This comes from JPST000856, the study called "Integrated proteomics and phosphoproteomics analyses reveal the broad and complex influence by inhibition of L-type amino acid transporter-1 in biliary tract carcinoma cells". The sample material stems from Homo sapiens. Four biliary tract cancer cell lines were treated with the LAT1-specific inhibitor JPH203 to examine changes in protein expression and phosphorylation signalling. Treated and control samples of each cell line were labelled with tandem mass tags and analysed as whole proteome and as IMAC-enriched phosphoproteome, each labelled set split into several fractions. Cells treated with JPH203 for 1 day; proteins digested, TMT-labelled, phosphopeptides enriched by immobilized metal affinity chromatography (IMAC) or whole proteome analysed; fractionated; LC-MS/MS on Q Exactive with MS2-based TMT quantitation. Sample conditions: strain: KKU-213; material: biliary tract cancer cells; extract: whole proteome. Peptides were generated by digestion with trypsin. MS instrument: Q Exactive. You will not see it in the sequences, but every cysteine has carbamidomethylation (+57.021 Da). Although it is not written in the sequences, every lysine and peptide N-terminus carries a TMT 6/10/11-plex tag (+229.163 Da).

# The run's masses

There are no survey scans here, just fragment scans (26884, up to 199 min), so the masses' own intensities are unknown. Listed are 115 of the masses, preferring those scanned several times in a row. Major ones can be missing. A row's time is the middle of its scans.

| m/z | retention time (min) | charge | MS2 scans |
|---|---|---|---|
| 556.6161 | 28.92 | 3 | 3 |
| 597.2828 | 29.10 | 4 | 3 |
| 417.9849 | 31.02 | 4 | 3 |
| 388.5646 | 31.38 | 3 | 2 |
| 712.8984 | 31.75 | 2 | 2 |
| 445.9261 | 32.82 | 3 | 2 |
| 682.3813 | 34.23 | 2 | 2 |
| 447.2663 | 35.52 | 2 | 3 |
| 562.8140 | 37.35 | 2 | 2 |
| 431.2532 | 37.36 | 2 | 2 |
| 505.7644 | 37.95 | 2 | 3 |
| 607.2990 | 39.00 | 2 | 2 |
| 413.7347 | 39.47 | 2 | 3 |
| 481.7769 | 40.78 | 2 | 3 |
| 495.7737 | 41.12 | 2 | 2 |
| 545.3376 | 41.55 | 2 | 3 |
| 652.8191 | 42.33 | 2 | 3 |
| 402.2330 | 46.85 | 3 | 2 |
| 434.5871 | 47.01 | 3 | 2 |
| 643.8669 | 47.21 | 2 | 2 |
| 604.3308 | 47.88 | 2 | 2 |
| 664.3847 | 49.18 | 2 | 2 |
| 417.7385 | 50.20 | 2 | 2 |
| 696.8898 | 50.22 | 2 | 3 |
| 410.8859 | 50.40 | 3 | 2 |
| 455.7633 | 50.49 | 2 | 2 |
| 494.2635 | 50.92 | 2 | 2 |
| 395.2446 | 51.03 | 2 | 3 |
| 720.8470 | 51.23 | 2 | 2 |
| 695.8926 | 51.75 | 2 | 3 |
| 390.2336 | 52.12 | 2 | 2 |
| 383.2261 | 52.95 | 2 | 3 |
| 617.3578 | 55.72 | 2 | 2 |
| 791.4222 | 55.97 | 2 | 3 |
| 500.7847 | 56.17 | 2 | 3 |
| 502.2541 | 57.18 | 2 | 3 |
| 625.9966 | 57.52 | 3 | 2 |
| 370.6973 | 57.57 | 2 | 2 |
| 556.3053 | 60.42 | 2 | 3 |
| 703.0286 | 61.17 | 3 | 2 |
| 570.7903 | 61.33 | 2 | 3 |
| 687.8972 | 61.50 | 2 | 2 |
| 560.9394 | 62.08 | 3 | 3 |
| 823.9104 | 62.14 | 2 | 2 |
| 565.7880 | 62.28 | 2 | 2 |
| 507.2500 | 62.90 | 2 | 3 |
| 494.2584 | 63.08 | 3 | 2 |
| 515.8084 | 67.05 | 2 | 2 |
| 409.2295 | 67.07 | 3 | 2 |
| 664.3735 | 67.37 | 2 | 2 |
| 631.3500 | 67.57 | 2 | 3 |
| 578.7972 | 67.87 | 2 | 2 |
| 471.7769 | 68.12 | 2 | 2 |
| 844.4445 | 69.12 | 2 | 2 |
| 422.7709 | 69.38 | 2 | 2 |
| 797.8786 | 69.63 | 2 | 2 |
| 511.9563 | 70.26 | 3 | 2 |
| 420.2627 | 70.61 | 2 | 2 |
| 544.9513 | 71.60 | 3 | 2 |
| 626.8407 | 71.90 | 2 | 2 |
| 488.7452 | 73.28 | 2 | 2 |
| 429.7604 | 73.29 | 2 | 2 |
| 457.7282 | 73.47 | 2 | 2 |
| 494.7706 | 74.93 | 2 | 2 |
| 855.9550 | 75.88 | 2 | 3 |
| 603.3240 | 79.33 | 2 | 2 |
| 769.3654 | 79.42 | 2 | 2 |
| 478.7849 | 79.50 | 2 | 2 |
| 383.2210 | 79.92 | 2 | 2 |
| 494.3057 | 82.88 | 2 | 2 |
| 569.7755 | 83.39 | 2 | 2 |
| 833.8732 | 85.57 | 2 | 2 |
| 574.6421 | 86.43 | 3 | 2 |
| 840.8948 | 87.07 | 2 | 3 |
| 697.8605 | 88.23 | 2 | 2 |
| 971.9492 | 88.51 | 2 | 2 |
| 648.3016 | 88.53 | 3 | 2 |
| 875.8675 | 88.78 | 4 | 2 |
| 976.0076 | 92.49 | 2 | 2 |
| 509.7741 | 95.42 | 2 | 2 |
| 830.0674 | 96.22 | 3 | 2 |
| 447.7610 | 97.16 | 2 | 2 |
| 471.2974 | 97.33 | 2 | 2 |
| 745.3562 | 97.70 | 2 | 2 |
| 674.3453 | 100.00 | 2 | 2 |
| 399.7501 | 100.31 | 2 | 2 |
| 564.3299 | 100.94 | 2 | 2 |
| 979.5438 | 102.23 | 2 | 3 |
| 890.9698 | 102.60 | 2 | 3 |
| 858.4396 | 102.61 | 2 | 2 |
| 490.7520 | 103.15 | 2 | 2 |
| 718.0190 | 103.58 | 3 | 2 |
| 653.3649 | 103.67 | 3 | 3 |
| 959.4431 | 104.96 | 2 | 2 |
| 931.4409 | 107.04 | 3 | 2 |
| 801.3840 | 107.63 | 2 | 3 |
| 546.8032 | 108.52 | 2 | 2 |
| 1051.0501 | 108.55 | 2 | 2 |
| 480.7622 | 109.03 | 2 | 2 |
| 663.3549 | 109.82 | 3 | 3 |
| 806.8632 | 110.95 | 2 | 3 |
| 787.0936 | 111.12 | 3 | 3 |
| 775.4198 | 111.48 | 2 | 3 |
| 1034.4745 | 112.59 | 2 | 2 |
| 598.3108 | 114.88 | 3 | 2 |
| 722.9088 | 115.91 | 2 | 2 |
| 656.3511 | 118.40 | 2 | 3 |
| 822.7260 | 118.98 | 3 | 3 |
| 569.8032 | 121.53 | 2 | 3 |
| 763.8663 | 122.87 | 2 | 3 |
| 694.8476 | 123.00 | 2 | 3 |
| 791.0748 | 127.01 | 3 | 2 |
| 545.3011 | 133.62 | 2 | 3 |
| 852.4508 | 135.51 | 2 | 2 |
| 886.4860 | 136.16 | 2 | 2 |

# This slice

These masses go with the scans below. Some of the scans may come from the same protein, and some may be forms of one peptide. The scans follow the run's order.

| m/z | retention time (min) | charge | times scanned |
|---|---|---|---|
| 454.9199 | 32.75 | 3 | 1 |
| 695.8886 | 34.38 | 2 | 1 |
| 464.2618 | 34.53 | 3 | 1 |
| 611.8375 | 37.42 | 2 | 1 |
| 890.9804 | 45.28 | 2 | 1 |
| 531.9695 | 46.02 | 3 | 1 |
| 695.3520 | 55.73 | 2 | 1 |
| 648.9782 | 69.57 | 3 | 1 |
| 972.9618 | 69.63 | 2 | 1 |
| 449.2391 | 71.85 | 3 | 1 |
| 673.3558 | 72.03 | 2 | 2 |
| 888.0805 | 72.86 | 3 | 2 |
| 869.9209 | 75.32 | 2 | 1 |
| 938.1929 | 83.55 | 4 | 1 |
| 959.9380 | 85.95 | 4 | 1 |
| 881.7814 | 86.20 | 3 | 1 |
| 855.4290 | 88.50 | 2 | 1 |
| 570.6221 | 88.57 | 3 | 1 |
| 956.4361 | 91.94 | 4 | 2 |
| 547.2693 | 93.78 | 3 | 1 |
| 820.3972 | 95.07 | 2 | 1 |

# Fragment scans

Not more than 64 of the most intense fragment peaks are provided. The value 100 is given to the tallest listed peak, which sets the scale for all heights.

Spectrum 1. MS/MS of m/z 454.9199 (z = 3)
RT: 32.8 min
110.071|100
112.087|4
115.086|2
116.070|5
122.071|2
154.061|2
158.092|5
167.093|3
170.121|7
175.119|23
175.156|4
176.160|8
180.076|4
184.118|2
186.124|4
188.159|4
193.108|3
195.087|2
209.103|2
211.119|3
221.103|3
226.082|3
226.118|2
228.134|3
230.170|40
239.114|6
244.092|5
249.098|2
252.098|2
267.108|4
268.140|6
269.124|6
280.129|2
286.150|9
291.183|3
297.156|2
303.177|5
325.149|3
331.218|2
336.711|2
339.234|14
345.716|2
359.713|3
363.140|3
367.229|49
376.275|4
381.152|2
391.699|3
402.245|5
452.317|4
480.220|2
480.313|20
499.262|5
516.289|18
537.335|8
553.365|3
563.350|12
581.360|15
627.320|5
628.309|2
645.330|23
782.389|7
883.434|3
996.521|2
First choice: HLTHENVQR (confidence 99%)
Source protein: Splicing factor 3A subunit 3 (SF3A3, Q12874)
Assignments: 110.071 = imm(H); 367.229 = b1; 230.170 = intact tag; 645.330 = y5; 175.119 = y1; 480.313 = b2; 516.289 = y4; 581.360 = b3; 339.234 = a1; 563.350 = b3-18; 286.150 = y2-17; 782.389 = y6; 239.114 = int TH; 158.092 = y1-17; 402.245 = y3; 499.262 = y4-17; 627.320 = y5-18; 244.092 = int EN; 303.177 = y2; 112.087 = imm(R-17); 267.108 = int HE; 452.317 = a2; 291.183 = b3^2; 226.082 = int EN-18; 221.103 = int TH-18; 363.140 = int HEN-18; 553.365 = a3; 883.434 = y7; 391.699 = y6^2; 359.713 = b4^2; 211.119 = int TH-28; 228.134 = int VQ; 628.309 = y5-17; 996.521 = y8; 249.098 = int HE-18; 480.220 = int HENV; 381.152 = int HEN; 184.118 = b1^2

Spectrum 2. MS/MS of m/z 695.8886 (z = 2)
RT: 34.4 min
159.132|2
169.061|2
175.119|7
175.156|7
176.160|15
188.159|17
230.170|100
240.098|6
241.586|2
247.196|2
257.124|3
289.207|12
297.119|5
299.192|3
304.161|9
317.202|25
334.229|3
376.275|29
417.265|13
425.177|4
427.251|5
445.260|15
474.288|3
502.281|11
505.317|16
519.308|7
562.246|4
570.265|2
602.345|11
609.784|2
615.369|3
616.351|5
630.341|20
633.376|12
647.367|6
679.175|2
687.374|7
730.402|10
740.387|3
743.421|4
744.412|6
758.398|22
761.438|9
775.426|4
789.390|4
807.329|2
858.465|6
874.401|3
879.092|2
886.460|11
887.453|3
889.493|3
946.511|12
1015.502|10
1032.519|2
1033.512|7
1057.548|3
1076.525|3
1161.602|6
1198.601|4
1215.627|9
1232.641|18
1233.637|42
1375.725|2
First choice: SQGQQQEK (confidence 99%)
Source protein: Arf-GAP domain and FG repeat-containing protein 1 (AGFG1, P52594)
Assignments: 230.170 = intact tag; 376.275 = y1; 317.202 = b1; 758.398 = b5; 630.341 = b4; 505.317 = y2; 445.260 = b2; 417.265 = a2; 633.376 = y3; 289.207 = a1; 946.511 = y6; 602.345 = a4; 502.281 = b3; 886.460 = b6; 730.402 = a5; 1015.502 = b7; 761.438 = y4; 687.374 = precursor-17^2; 744.412 = y4-17; 858.465 = a6; 427.251 = b2-18; 616.351 = y3-17; 743.421 = y4-18; 257.124 = int QQ; 1057.548 = y7-17; 615.369 = y3-18; 889.493 = y5; 474.288 = a3; 740.387 = b5-18

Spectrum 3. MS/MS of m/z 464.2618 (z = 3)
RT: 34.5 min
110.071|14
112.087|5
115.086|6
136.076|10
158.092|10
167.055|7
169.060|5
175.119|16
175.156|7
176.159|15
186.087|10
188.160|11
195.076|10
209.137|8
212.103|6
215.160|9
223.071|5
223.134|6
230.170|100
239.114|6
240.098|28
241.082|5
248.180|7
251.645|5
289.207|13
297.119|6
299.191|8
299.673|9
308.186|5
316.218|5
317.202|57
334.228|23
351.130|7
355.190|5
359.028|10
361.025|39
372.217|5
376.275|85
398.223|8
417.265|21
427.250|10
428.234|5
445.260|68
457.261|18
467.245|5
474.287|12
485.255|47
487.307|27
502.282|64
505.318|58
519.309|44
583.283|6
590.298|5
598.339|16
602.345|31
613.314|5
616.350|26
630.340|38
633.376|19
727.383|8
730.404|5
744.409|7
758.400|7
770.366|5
Same neutral mass as scan 2, in a different charge state and at about the same time. Recurring here: scan 2's b1, b2, b3, b4, b5, y1, y2 and y3.
First choice: SQGQQQEK (confidence 99%)
Source protein: Arf-GAP domain and FG repeat-containing protein 1 (AGFG1, P52594)
Assignments: 230.170 = intact tag; 376.275 = y1; 445.260 = b2; 502.282 = b3; 505.318 = y2; 317.202 = b1; 485.255 = b3-17; 630.340 = b4; 602.345 = a4; 487.307 = y2-18; 616.350 = y3-17; 417.265 = a2; 633.376 = y3; 289.207 = a1; 474.287 = a3; 427.250 = b2-18; 158.092 = int QG-28; 186.087 = int QG; 744.409 = y4-17; 758.400 = b5; 308.186 = y3-18^2; 428.234 = b2-17; 730.404 = a5; 372.217 = y4-18^2; 613.314 = b4-17

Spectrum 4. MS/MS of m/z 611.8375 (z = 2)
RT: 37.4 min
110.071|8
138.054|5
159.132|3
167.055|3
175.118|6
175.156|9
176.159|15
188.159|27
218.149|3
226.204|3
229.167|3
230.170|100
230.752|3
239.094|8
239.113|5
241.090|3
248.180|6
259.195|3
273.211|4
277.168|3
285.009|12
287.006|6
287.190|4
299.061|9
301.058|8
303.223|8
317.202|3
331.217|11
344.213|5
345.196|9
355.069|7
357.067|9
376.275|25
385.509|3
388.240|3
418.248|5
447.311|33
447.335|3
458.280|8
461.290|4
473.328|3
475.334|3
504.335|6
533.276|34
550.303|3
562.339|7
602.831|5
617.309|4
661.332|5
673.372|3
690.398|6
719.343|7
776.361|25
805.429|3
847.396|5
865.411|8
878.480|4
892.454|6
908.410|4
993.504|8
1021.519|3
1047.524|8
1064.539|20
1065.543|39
First choice: TSDQDAK (confidence 99%)
Source protein: La-related protein 4B (LARP4B, Q92615)
Assignments: 230.170 = intact tag; 533.276 = b3; 447.311 = y2; 776.361 = b5; 376.275 = y1; 331.217 = b1; 303.223 = a1; 562.339 = y3; 892.454 = y6; 690.398 = y4; 418.248 = b2; 847.396 = b6; 661.332 = b4; 602.831 = precursor-18^2; 805.429 = y5; 673.372 = y4-17

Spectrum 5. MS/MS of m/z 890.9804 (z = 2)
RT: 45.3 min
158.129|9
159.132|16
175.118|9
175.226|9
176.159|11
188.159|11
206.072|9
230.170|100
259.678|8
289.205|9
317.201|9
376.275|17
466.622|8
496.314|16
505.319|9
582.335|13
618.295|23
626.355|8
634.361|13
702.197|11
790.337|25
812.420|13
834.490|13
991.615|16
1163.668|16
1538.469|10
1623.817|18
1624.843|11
First choice: SEGDGDKEEK (confidence 99%)
Source protein: Serrate RNA effector molecule homolog (SRRT, Q9BXP5)
Assignments: 230.170 = intact tag; 790.337 = b6; 618.295 = b4; 376.275 = y1; 991.615 = y4; 1163.668 = y6; 634.361 = y3; 582.335 = y6^2; 317.201 = b1; 289.205 = a1; 505.319 = y2

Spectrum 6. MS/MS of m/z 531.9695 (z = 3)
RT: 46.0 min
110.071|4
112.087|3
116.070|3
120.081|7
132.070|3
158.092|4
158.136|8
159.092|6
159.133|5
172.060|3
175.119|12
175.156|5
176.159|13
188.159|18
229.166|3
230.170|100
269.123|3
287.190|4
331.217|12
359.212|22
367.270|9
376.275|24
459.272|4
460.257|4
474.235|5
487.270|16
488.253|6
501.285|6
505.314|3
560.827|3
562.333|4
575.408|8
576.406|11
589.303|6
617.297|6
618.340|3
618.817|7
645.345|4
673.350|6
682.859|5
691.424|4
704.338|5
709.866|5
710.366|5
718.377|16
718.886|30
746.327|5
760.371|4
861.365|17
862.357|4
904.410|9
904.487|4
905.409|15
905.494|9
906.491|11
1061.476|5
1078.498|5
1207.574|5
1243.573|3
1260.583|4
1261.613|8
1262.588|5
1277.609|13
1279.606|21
First choice: EEEEDKK (confidence 99%)
Source protein: Calreticulin (CALR, P27797)
Assignments: 230.170 = intact tag; 376.275 = y1; 359.212 = b1; 861.365 = b5; 331.217 = a1; 367.270 = y2^2; 617.297 = b3; 488.253 = b2; 589.303 = a3; 460.257 = a2; 618.340 = y6^2

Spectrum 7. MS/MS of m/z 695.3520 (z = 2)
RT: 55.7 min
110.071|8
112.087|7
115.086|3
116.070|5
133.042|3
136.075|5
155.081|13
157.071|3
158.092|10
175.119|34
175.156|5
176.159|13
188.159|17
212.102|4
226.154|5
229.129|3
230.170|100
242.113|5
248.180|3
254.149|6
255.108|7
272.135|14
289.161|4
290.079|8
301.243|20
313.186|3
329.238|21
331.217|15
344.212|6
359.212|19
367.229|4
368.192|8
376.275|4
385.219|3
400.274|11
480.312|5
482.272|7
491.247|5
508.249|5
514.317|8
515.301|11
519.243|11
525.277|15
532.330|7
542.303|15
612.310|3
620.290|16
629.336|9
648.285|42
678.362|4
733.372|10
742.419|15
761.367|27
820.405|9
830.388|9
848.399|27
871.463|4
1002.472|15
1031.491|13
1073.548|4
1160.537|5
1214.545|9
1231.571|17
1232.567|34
First choice: ECELSPGVNR (confidence 99%)
Source protein: Serrate RNA effector molecule homolog (SRRT, Q9BXP5)
Assignments: 230.170 = intact tag; 648.285 = b3; 175.119 = y1; 848.399 = b5; 761.367 = b4; 359.212 = b1; 620.290 = a3; 1002.472 = b7; 742.419 = y7; 542.303 = y5; 331.217 = a1; 525.277 = y5-17; 272.135 = y2-17; 155.081 = int PG; 1031.491 = y9; 519.243 = b2; 733.372 = a4; 158.092 = y1-17; 830.388 = b5-18; 629.336 = y6; 820.405 = a5; 290.079 = int CE; 368.192 = int PGVN; 112.087 = imm(R-17); 254.149 = int PGV; 491.247 = a2; 242.113 = int SPG; 871.463 = y8; 289.161 = y2; 612.310 = y6-17; 133.042 = imm(C(cam))

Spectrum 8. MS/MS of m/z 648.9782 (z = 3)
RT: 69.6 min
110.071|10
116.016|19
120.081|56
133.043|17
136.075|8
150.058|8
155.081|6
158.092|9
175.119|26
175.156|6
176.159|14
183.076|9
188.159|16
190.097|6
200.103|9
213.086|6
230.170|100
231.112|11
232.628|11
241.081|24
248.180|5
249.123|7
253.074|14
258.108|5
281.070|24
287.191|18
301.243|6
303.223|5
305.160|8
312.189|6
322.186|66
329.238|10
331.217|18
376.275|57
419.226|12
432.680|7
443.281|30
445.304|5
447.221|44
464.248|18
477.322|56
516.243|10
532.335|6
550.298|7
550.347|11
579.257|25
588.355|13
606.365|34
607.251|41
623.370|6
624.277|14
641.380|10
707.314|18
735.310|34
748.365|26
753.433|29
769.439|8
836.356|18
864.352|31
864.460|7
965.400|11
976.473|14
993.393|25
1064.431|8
First choice: GCCQEEAQFETK (confidence 99%)
Source protein: Selenoprotein F (SELENOF, O60613)
Assignments: 230.170 = intact tag; 376.275 = y1; 120.081 = imm(F); 477.322 = y2; 447.221 = b2; 607.251 = b3; 735.310 = b4; 606.365 = y3; 864.352 = b5; 753.433 = y4; 993.393 = b6; 579.257 = a3; 707.314 = a4; 836.356 = a5; 287.191 = b1; 133.043 = imm(C(cam)); 588.355 = y3-18; 419.226 = a2; 965.400 = a6; 200.103 = int AQ; 1064.431 = b7; 864.460 = y5-17; 258.108 = int QE

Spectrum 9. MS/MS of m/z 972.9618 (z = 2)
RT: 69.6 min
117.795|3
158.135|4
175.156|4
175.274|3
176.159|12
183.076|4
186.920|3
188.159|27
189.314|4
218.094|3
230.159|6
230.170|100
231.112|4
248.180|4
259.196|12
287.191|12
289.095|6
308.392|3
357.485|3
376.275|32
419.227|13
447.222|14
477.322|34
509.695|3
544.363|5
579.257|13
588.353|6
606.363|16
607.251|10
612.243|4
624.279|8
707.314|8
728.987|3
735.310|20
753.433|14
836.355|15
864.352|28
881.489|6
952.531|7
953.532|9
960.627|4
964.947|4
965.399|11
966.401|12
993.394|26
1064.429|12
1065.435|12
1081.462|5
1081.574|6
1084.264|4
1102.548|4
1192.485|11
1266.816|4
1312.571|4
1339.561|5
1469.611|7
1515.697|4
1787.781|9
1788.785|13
Same neutral mass as scan 8, at another charge and at about the same time. Shared peaks include that scan's b4, b5, b6, b7, y1, y2, y3 and y4.
First choice: GCCQEEAQFETK (confidence 99%)
Source protein: Selenoprotein F (SELENOF, O60613)
Assignments: 230.170 = intact tag; 477.322 = y2; 376.275 = y1; 864.352 = b5; 993.394 = b6; 735.310 = b4; 606.363 = y3; 836.355 = a5; 753.433 = y4; 447.222 = b2; 579.257 = a3; 419.227 = a2; 1065.435 = b7 isotope; 287.191 = b1; 259.196 = a1; 966.401 = a6 isotope; 1064.429 = b7; 965.399 = a6; 1192.485 = b8; 607.251 = b3; 707.314 = a4; 952.531 = y6; 881.489 = y5; 289.095 = int CQ; 1081.574 = y7; 588.353 = y3-18; 1339.561 = b9

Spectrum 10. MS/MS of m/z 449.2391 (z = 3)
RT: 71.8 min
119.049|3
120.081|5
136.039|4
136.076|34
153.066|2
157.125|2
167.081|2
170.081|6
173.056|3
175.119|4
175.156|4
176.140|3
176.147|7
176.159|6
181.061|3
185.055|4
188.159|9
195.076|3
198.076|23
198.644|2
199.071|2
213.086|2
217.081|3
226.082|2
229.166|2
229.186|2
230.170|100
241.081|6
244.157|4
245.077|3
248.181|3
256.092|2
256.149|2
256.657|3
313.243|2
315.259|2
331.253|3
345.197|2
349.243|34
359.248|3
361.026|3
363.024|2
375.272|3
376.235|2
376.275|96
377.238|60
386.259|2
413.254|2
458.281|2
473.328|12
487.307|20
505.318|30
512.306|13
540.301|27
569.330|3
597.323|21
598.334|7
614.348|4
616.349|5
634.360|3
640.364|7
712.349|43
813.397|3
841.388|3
First choice: FYGDEEK (confidence 99%)
Source protein: Calreticulin (CALR, P27797)
Assignments: 230.170 = intact tag; 376.275 = y1; 377.238 = b1; 712.349 = b4; 136.076 = imm(Y); 349.243 = a1; 505.318 = y2; 540.301 = b2; 597.323 = b3; 487.307 = y2-18; 512.306 = a2; 120.081 = imm(F); 616.349 = y3-18; 244.157 = y2-18^2; 173.056 = int GD; 634.360 = y3; 217.081 = int DE-28; 813.397 = a5; 359.248 = y1-17; 569.330 = a3; 245.077 = int DE; 841.388 = b5

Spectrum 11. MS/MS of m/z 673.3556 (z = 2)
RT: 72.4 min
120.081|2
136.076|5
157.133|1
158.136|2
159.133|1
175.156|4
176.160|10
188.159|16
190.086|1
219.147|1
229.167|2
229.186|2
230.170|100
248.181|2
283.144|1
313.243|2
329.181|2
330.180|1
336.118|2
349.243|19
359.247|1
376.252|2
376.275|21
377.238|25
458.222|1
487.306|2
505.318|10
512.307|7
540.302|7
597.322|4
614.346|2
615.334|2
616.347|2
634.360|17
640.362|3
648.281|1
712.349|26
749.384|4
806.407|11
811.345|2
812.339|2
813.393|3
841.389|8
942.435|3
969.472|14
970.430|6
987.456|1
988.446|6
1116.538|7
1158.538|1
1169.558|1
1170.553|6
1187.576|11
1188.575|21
The same neutral mass as scan 10, in a different charge state. The peaks in common include scan 10's b1, b2, b3, b4, b5, y1, y2 and y3.
First choice: FYGDEEK (confidence 99%)
Source protein: Calreticulin (CALR, P27797)
Assignments: 230.170 = intact tag; 712.349 = b4; 377.238 = b1; 376.275 = y1; 349.243 = a1; 634.360 = y3; 969.472 = y6; 806.407 = y5; 505.318 = y2; 841.389 = b5; 540.302 = b2; 512.307 = a2; 970.430 = b6; 136.076 = imm(Y); 597.322 = b3; 749.384 = y4; 942.435 = a6; 813.393 = a5; 616.347 = y3-18; 120.081 = imm(F); 336.118 = int YGD; 487.306 = y2-18; 359.247 = y1-17

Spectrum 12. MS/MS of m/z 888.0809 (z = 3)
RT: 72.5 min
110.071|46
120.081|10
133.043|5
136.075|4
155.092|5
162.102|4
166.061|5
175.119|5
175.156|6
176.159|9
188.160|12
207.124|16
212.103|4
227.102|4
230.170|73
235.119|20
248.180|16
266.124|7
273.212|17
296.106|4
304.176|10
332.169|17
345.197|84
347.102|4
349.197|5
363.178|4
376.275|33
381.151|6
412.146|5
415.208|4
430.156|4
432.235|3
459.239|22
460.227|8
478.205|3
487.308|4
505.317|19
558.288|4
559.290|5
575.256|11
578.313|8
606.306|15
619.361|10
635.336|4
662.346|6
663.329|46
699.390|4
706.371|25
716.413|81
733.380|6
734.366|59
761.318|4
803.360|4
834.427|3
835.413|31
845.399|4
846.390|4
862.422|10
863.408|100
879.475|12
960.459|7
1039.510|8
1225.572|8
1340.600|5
First choice: N(deam)NFGAEPPHQN(deam)GECYPNEK (confidence 95%)
Source protein: Heat shock protein 105 kDa (HSPH1, Q92598)
Assignments: 863.408 = b6; 345.197 = b1; 716.413 = y4; 230.170 = intact tag; 734.366 = b5; 110.071 = imm(H); 663.329 = b4; 376.275 = y1; 835.413 = a6; 706.371 = a5; 459.239 = b2; 235.119 = int PH; 505.317 = y2; 332.169 = int PPH; 207.124 = int PH-28; 606.306 = b3; 879.475 = y5; 575.256 = int PPHQN(deam); 619.361 = y3; 120.081 = imm(F); 1225.572 = y8; 1039.510 = y6; 578.313 = a3; 460.227 = int PPHQ; 266.124 = int HQ; 960.459 = b7; 381.151 = int HQN(deam); 133.043 = imm(C(cam)); 1340.600 = y9; 212.103 = int PN; 227.102 = int EP; 430.156 = int QN(deam)GE; 363.178 = int PHQ; 803.360 = y11^2; 136.075 = imm(Y); 635.336 = a4; 699.390 = y4-17; 347.102 = int GEC; 487.308 = y2-18; 845.399 = b6-18; 478.205 = int PHQN(deam)

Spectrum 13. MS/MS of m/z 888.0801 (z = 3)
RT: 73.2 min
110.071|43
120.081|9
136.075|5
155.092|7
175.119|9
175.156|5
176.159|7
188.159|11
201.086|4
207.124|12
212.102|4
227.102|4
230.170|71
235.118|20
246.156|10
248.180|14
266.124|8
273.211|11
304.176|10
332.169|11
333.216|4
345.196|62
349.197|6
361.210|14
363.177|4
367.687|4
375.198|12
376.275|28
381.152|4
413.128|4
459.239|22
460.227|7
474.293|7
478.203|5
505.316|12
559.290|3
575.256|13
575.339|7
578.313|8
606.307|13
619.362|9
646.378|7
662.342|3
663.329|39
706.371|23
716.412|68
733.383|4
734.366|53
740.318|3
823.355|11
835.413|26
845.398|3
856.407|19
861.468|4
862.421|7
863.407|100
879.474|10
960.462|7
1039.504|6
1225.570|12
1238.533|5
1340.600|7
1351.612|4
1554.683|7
The same precursor as scan 12. Shared peaks include scan 12's y1, y2, y3, y4, y5, y6, y8 and y9.
First choice: N(deam)NFGAEPPHQN(deam)GECYPNEK (confidence 95%)
Source protein: Heat shock protein 105 kDa (HSPH1, Q92598)
Assignments: 863.407 = b6; 230.170 = intact tag; 716.412 = y4; 345.196 = b1; 734.366 = b5; 110.071 = imm(H); 663.329 = b4; 376.275 = y1; 835.413 = a6; 706.371 = a5; 459.239 = b2; 235.118 = int PH; 606.307 = b3; 575.256 = int PPHQN(deam); 207.124 = int PH-28; 505.316 = y2; 1225.570 = y8; 332.169 = int PPH; 879.474 = y5; 619.362 = y3; 120.081 = imm(F); 578.313 = a3; 266.124 = int HQ; 460.227 = int PPHQ; 960.462 = b7; 1340.600 = y9; 1039.504 = y6; 136.075 = imm(Y); 478.203 = int PHQN(deam); 381.152 = int HQN(deam); 212.102 = int PN; 201.086 = int AE; 363.177 = int PHQ; 227.102 = int EP; 861.468 = y5-18; 845.398 = b6-18

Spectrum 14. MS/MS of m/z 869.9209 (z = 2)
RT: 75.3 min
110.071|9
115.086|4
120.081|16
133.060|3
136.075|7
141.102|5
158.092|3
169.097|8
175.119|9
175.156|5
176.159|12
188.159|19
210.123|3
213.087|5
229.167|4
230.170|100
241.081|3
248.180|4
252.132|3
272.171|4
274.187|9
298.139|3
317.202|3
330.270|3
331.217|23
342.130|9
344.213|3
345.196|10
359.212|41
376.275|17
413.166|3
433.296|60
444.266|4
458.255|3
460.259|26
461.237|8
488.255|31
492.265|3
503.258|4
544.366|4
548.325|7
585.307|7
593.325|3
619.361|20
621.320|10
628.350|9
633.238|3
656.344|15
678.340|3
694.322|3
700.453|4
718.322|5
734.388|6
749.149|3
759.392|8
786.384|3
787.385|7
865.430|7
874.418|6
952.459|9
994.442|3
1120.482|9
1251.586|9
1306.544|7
First choice: EEPAMSMDAN(deam)GK (confidence 99%)
Source protein: Coatomer subunit beta' (COPB2, P35606)
Assignments: 230.170 = intact tag; 433.296 = y2; 359.212 = b1; 488.255 = b2; 460.259 = a2; 331.217 = a1; 619.361 = y4; 376.275 = y1; 656.344 = b4; 952.459 = y7; 1120.482 = b8; 1251.586 = y10; 628.350 = a4; 169.097 = int PA; 759.392 = a5; 865.430 = y6; 585.307 = b3; 787.385 = b5; 1306.544 = b10; 548.325 = y3; 734.388 = y5; 874.418 = b6; 141.102 = int PA-28; 633.238 = int PAMSMD; 298.139 = int EPA

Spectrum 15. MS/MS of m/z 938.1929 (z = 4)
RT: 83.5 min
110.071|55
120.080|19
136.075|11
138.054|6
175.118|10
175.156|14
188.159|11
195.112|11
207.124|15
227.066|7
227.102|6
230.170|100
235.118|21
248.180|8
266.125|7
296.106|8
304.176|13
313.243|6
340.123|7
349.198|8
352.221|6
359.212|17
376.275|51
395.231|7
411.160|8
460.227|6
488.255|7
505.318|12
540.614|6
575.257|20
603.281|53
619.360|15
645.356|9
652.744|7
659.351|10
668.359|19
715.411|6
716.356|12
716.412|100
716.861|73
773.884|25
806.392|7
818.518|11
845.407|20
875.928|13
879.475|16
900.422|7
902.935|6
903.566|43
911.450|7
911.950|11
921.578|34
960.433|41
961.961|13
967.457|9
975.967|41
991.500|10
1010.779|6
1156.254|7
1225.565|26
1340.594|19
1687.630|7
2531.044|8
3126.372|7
Compared with scan 12, this peptide measures about 1087.52 Da heavier. Recurring here: scan 12's y1, y2, y3, y4, y5, y8 and y9.
First choice: EEDLEDKN(deam)NFGAEPPHQN(deam)GECYPNEK (confidence 95%)
Source protein: Heat shock protein 105 kDa (HSPH1, Q92598)
Assignments: 230.170 = intact tag; 716.412 = y4; 716.861 = b8^2; 110.071 = imm(H); 603.281 = b3; 376.275 = y1; 960.433 = b6; 975.967 = b13^2; 1225.565 = y8; 773.884 = b9^2; 235.118 = int PH; 845.407 = b5; 575.257 = int PPHQN(deam); 120.080 = imm(F); 1340.594 = y9; 359.212 = b1; 879.475 = y5; 619.360 = y3; 207.124 = int PH-28; 875.928 = b11^2; 505.318 = y2; 911.950 = b12^2 isotope; 195.112 = int PP; 136.075 = imm(Y); 659.351 = b7^2; 967.457 = b13-17^2; 911.450 = b12^2; 488.255 = b2; 266.125 = int HQ; 902.935 = b12-17^2; 227.102 = int EP; 460.227 = int PPHQ

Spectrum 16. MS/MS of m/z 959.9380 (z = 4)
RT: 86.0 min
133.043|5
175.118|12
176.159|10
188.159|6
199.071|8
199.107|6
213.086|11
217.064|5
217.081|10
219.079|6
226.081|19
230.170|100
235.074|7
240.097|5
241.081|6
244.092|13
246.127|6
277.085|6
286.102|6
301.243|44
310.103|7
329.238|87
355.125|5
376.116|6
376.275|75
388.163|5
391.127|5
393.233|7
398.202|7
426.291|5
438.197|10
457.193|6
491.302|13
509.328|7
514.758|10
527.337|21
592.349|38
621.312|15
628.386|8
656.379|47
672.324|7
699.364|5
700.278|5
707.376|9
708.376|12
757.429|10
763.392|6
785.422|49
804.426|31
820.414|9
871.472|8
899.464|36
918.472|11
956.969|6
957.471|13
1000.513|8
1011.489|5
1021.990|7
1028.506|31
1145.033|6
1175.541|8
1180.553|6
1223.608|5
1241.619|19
First choice: VPTEENEM(ox)SSEADMECLNQRPPENPDTDK (confidence 90%); else VPTEENEMSSEADM(ox)ECLNQRPPENPDTDK (confidence 10%)
Same sequence; the site is what is uncertain.
Source protein: Heat shock protein 105 kDa (HSPH1, Q92598)
Assignments for the first candidate: 230.170 = intact tag; 329.238 = b1; 376.275 = y1; 785.422 = b5; 656.379 = b4; 301.243 = a1; 592.349 = y3; 899.464 = b6; 1028.506 = b7; 804.426 = y5; 527.337 = b3; 226.081 = int EN-18; 1241.619 = y9; 621.312 = y9^2; 244.092 = int EN; 491.302 = y2; 957.471 = y14^2 isotope; 918.472 = y6; 213.086 = int PD; 217.081 = int SE; 757.429 = a5; 438.197 = int PPEN; 820.414 = y12^2; 707.376 = y4; 1000.513 = a7; 1175.541 = b8; 871.472 = a6; 199.071 = int SE-18; 628.386 = a4; 509.328 = b3-18; 235.074 = int M(ox)S; 956.969 = y14^2; 376.116 = int DME; 763.392 = y11^2; 199.107 = int PT; 457.193 = int PTEE; 277.085 = int EM(ox); 700.278 = int PTEENE; 699.364 = y10^2; 1011.489 = b7-17; 426.291 = b2; 217.064 = int M(ox)S-18; 388.163 = int CLN; 133.043 = imm(C(cam)); 391.127 = int NEM(ox); 1223.608 = y9-18

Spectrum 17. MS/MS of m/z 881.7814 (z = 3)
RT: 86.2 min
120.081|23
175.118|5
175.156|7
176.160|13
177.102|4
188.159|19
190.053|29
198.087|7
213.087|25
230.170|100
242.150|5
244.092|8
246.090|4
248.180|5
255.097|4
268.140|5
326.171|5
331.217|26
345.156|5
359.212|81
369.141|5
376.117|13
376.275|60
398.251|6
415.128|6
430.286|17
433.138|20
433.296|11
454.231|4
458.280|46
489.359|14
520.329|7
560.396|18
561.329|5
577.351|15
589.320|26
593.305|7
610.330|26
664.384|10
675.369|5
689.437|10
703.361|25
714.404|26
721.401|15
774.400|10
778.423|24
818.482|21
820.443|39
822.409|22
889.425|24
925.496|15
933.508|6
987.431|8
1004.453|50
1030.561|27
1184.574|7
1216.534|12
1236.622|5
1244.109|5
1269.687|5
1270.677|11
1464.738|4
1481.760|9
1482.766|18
First choice: EVMNADDPDLQRPDEEAIK (confidence 99%)
Source protein: SNW domain-containing protein 1 (SNW1, Q13573)
Assignments: 230.170 = intact tag; 359.212 = b1; 376.275 = y1; 1004.453 = b7; 458.280 = b2; 820.443 = y12^2; 1030.561 = y7; 714.404 = y10^2; 589.320 = b3; 610.330 = int PDLQR; 331.217 = a1; 703.361 = b4; 213.087 = int DP; 889.425 = b6; 818.482 = y5; 560.396 = y3; 430.286 = a2; 489.359 = y2; 1216.534 = b9; 774.400 = b5; 689.437 = y4; 987.431 = b7-17; 933.508 = y6; 398.251 = int LQR; 675.369 = a4; 345.156 = int VMN; 242.150 = int LQ; 561.329 = a3; 326.171 = int PDL; 454.231 = int PDLQ; 246.090 = int MN

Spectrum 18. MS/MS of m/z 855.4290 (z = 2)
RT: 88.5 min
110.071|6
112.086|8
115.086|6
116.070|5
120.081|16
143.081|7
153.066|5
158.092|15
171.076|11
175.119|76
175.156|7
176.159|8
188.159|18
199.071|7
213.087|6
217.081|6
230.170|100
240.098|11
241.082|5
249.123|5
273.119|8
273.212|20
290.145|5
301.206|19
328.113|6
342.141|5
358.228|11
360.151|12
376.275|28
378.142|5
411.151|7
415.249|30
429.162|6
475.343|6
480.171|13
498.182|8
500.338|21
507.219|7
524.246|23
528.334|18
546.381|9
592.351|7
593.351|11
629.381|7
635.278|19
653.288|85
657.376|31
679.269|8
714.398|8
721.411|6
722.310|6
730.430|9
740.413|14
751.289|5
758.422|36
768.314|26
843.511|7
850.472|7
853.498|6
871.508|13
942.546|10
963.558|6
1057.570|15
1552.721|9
First choice: AGGIETIAN(deam)EFSDR (confidence 99%)
Source protein: Heat shock protein 105 kDa (HSPH1, Q92598)
Assignments: 230.170 = intact tag; 653.288 = y5; 175.119 = y1; 758.422 = b6; 657.376 = b5; 415.249 = b3; 768.314 = y6; 524.246 = y4; 500.338 = a4; 273.212 = a1; 635.278 = y5-18; 301.206 = b1; 528.334 = b4; 120.081 = imm(F); 1057.570 = b9; 158.092 = y1-17; 740.413 = b6-18; 871.508 = b7; 360.151 = y3-17; 358.228 = b2; 942.546 = b8; 730.430 = a6; 273.119 = y2-17; 112.086 = imm(R-17); 843.511 = a7; 507.219 = y4-17; 629.381 = a5; 853.498 = b7-18; 751.289 = y6-17; 290.145 = y2

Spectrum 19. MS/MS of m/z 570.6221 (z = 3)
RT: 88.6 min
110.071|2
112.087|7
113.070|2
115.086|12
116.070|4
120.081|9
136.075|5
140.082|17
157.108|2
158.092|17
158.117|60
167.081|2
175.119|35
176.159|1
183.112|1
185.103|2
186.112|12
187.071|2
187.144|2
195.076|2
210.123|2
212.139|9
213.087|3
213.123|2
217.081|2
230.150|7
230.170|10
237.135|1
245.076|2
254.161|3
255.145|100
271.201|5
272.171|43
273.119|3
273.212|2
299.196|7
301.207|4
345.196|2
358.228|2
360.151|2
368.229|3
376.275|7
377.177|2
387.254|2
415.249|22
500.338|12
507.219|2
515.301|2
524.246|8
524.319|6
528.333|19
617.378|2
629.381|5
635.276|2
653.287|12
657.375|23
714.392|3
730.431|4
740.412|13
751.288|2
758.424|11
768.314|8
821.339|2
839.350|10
The same neutral mass as scan 18, in a different charge state and at about the same time. The peaks in common include scan 18's b3, b4, b5, b6, y1, y4, y5 and y6.
First choice: AGGIETIAN(deam)EFSDR (confidence 99%)
Source protein: Heat shock protein 105 kDa (HSPH1, Q92598)
Assignments: 175.119 = y1; 657.375 = b5; 415.249 = b3; 528.333 = b4; 158.092 = y1-17; 740.412 = b6-18; 500.338 = a4; 653.287 = y5; 758.424 = b6; 230.170 = intact tag; 839.350 = y7; 120.081 = imm(F); 768.314 = y6; 524.246 = y4; 112.087 = imm(R-17); 629.381 = a5; 730.431 = a6; 301.207 = b1; 273.119 = y2-17; 273.212 = a1; 358.228 = b2; 635.276 = y5-18; 157.108 = y1-18; 360.151 = y3-17; 507.219 = y4-17; 377.177 = y3; 387.254 = a3; 751.288 = y6-17; 821.339 = y7-18

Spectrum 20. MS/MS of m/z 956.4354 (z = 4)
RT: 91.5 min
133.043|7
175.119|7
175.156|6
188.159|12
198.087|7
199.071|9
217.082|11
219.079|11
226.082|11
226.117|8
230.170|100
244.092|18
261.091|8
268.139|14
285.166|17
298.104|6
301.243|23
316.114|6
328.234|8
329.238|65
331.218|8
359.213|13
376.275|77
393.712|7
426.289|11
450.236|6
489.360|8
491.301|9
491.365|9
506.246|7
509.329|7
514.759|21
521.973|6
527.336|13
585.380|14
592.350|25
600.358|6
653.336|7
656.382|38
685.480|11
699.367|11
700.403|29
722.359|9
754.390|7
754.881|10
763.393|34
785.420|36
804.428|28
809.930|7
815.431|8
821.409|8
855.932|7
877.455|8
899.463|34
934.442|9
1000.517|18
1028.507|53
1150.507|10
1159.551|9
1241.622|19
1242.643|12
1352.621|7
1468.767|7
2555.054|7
First choice: VPTEENEMSSEADMECLN(deam)QRPPENPDTDK picked at isotope +1 (confidence 90%)
Source protein: Heat shock protein 105 kDa (HSPH1, Q92598)
Assignments: 230.170 = intact tag; 376.275 = y1; 329.238 = b1; 1028.507 = b7; 656.382 = b4; 785.420 = b5; 763.393 = y11^2; 899.463 = b6; 804.428 = y5; 592.350 = y3; 301.243 = a1; 1241.622 = y9; 244.092 = int EN; 1000.517 = a7; 285.166 = int QR; 527.336 = b3; 226.082 = int EN-18; 699.367 = y10^2; 219.079 = int MS; 217.082 = int SE; 426.289 = b2; 754.881 = y11-17^2; 1159.551 = b8; 491.301 = y2; 199.071 = int SE-18; 261.091 = int EM; 877.455 = y13^2; 754.390 = y11-18^2; 393.712 = y5-18^2; 133.043 = imm(C(cam)); 509.329 = b3-18; 316.114 = int EAD; 298.104 = int EAD-18

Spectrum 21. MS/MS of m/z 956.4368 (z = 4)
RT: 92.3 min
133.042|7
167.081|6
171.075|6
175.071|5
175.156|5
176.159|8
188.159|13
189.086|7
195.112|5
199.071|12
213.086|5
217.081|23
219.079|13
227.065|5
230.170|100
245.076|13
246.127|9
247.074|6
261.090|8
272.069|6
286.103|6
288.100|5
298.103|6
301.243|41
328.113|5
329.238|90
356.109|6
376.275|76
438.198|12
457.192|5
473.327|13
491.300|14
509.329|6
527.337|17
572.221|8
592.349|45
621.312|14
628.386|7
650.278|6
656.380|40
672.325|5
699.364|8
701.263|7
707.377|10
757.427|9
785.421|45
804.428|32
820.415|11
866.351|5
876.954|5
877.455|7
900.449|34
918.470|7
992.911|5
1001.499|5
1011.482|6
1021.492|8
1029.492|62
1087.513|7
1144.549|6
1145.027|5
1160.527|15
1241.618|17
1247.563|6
First choice: VPTEEN(deam)EMSSEADMECLNQRPPENPDTDK picked at isotope +1 (confidence 90%)
Source protein: Heat shock protein 105 kDa (HSPH1, Q92598)
Assignments: 230.170 = intact tag; 329.238 = b1; 376.275 = y1; 1029.492 = b7; 785.421 = b5; 592.349 = y3; 301.243 = a1; 656.380 = b4; 900.449 = b6; 804.428 = y5; 217.081 = int SE; 527.337 = b3; 1241.618 = y9; 1160.527 = b8; 621.312 = y9^2; 491.300 = y2; 245.076 = int EN(deam); 219.079 = int MS; 199.071 = int SE-18; 438.198 = int PPEN; 820.415 = y12^2; 707.377 = y4; 757.427 = a5; 572.221 = int PTEEN(deam); 699.364 = y10^2; 1021.492 = y15^2; 261.090 = int EM; 628.386 = a4; 918.470 = y6; 701.263 = int PTEEN(deam)E; 133.042 = imm(C(cam)); 877.455 = y13^2 isotope; 189.086 = int SE-28; 1011.482 = b7-18; 1247.563 = b9; 650.278 = int PPENPD; 247.074 = int DM; 509.329 = b3-18; 175.071 = int SS; 227.065 = int EN(deam)-18; 195.112 = int PP; 1001.499 = a7; 457.192 = int PTEE; 876.954 = y13^2; 213.086 = int PD

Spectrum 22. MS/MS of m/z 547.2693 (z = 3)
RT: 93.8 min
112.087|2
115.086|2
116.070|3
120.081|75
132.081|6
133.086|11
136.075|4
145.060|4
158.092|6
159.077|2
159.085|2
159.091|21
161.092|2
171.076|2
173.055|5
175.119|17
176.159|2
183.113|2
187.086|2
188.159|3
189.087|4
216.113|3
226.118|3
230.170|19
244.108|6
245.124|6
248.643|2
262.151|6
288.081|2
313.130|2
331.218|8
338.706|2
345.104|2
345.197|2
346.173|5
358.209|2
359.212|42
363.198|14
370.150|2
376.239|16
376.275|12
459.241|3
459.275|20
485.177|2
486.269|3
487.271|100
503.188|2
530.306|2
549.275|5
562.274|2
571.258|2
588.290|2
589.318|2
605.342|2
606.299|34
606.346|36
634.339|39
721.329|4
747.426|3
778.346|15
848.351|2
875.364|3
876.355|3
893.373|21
First choice: EQFLDGDGWTSR (confidence 99%)
Source protein: Calreticulin (CALR, P27797)
Assignments: 487.271 = b2; 120.081 = imm(F); 359.212 = b1; 634.339 = b3; 606.346 = a3; 606.299 = y5; 893.373 = y8; 159.091 = imm(W); 459.275 = a2; 230.170 = intact tag; 175.119 = y1; 778.346 = y7; 363.198 = y3; 331.218 = a1; 245.124 = y2-17; 158.092 = y1-17; 244.108 = int GW; 262.151 = y2; 173.055 = int DG; 549.275 = y4; 346.173 = y3-17; 145.060 = int DG-28; 721.329 = y6; 189.087 = int TS; 876.355 = y8-17; 747.426 = b4; 216.113 = int GW-28; 875.364 = y8-18; 345.104 = int DGDG; 588.290 = y5-18; 288.081 = int DGD; 161.092 = int TS-28; 112.087 = imm(R-17); 171.076 = int TS-18

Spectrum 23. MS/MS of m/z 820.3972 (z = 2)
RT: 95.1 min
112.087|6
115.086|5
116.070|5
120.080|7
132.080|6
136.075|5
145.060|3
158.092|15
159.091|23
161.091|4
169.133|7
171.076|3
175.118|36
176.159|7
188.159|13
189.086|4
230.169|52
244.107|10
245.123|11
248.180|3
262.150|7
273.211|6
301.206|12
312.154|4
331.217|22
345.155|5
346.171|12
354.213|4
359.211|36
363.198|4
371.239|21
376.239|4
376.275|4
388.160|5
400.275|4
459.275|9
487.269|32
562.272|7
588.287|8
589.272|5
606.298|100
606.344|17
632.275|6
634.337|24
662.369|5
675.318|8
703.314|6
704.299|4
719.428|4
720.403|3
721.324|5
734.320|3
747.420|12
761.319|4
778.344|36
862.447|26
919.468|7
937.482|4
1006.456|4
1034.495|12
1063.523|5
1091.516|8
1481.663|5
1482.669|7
Same neutral mass as scan 22, at another charge. Recurring here: that scan's b3, b4, y1, y2, y3, y5, y6 and y7.
First choice: EQFLDGDGWTSR (confidence 99%)
Source protein: Calreticulin (CALR, P27797)
Assignments: 606.298 = y5; 230.169 = intact tag; 175.118 = y1; 359.211 = b1; 778.344 = y7; 487.269 = b2; 862.447 = b5; 634.337 = b3; 159.091 = imm(W); 331.217 = a1; 606.344 = a3; 158.092 = y1-17; 1034.495 = b7; 346.171 = y3-17; 747.420 = b4; 245.123 = y2-17; 244.107 = int GW; 459.275 = a2; 588.287 = y5-18; 1091.516 = b8; 120.080 = imm(F); 919.468 = b6; 262.150 = y2; 112.087 = imm(R-17); 703.314 = y6-18; 1063.523 = a8; 721.324 = y6; 345.155 = int GWT; 589.272 = y5-17; 1006.456 = y9; 189.086 = int TS; 161.091 = int TS-28; 719.428 = a4; 363.198 = y3; 704.299 = y6-17; 761.319 = y7-17; 171.076 = int TS-18

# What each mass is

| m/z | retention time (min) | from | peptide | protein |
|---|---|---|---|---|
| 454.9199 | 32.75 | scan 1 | HLTHENVQR | SF3A3 |
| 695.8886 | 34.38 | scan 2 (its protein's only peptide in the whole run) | SQGQQQEK | AGFG1 (rests on one peptide) |
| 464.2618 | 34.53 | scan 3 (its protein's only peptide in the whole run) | SQGQQQEK | AGFG1 (rests on one peptide) |
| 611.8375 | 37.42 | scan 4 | TSDQDAK | LARP4B |
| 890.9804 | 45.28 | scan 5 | SEGDGDKEEK | SRRT |
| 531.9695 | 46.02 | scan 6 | EEEEDKK | CALR |
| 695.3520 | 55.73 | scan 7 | ECELSPGVNR | SRRT |
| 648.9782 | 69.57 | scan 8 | GCCQEEAQFETK | SELENOF |
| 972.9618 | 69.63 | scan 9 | GCCQEEAQFETK | SELENOF |
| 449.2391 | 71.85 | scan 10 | FYGDEEK | CALR |
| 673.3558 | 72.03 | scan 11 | FYGDEEK | CALR |
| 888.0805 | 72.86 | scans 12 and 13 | N(deam)NFGAEPPHQN(deam)GECYPNEK | HSPH1 |
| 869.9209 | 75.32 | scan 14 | EEPAMSMDAN(deam)GK | COPB2 |
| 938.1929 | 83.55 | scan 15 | EEDLEDKN(deam)NFGAEPPHQN(deam)GECYPNEK | HSPH1 |
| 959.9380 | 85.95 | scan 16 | VPTEENEM(ox)SSEADMECLNQRPPENPDTDK (site uncertain) | HSPH1 |
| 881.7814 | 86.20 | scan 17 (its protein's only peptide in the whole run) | EVMNADDPDLQRPDEEAIK | SNW1 (rests on one peptide) |
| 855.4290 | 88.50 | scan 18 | AGGIETIAN(deam)EFSDR | HSPH1 |
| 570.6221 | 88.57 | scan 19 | AGGIETIAN(deam)EFSDR | HSPH1 |
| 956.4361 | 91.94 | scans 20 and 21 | VPTEEN(deam)EMSSEADMECLNQRPPENPDTDK picked at isotope +1 | HSPH1 |
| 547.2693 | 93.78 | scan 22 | EQFLDGDGWTSR | CALR |
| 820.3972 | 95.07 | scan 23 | EQFLDGDGWTSR | CALR |

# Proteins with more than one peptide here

- Scans 5 and 7: 2 peptides of Serrate RNA effector molecule homolog (SRRT, Q9BXP5). These scans cover residues 328-337 and 489-498 of its 876 residues.
- Scans 6, 10, 11, 22 and 23: 3 peptides of Calreticulin (CALR, P27797). These scans cover residues 25-36, 56-62 and 369-375 of its 417 residues.
- Scans 12, 13, 15, 16, 18, 19, 20 and 21: 4 peptides of Heat shock protein 105 kDa (HSPH1, Q92598). These scans cover residues 20-33, 501-529 and 825-850 of its 858 residues.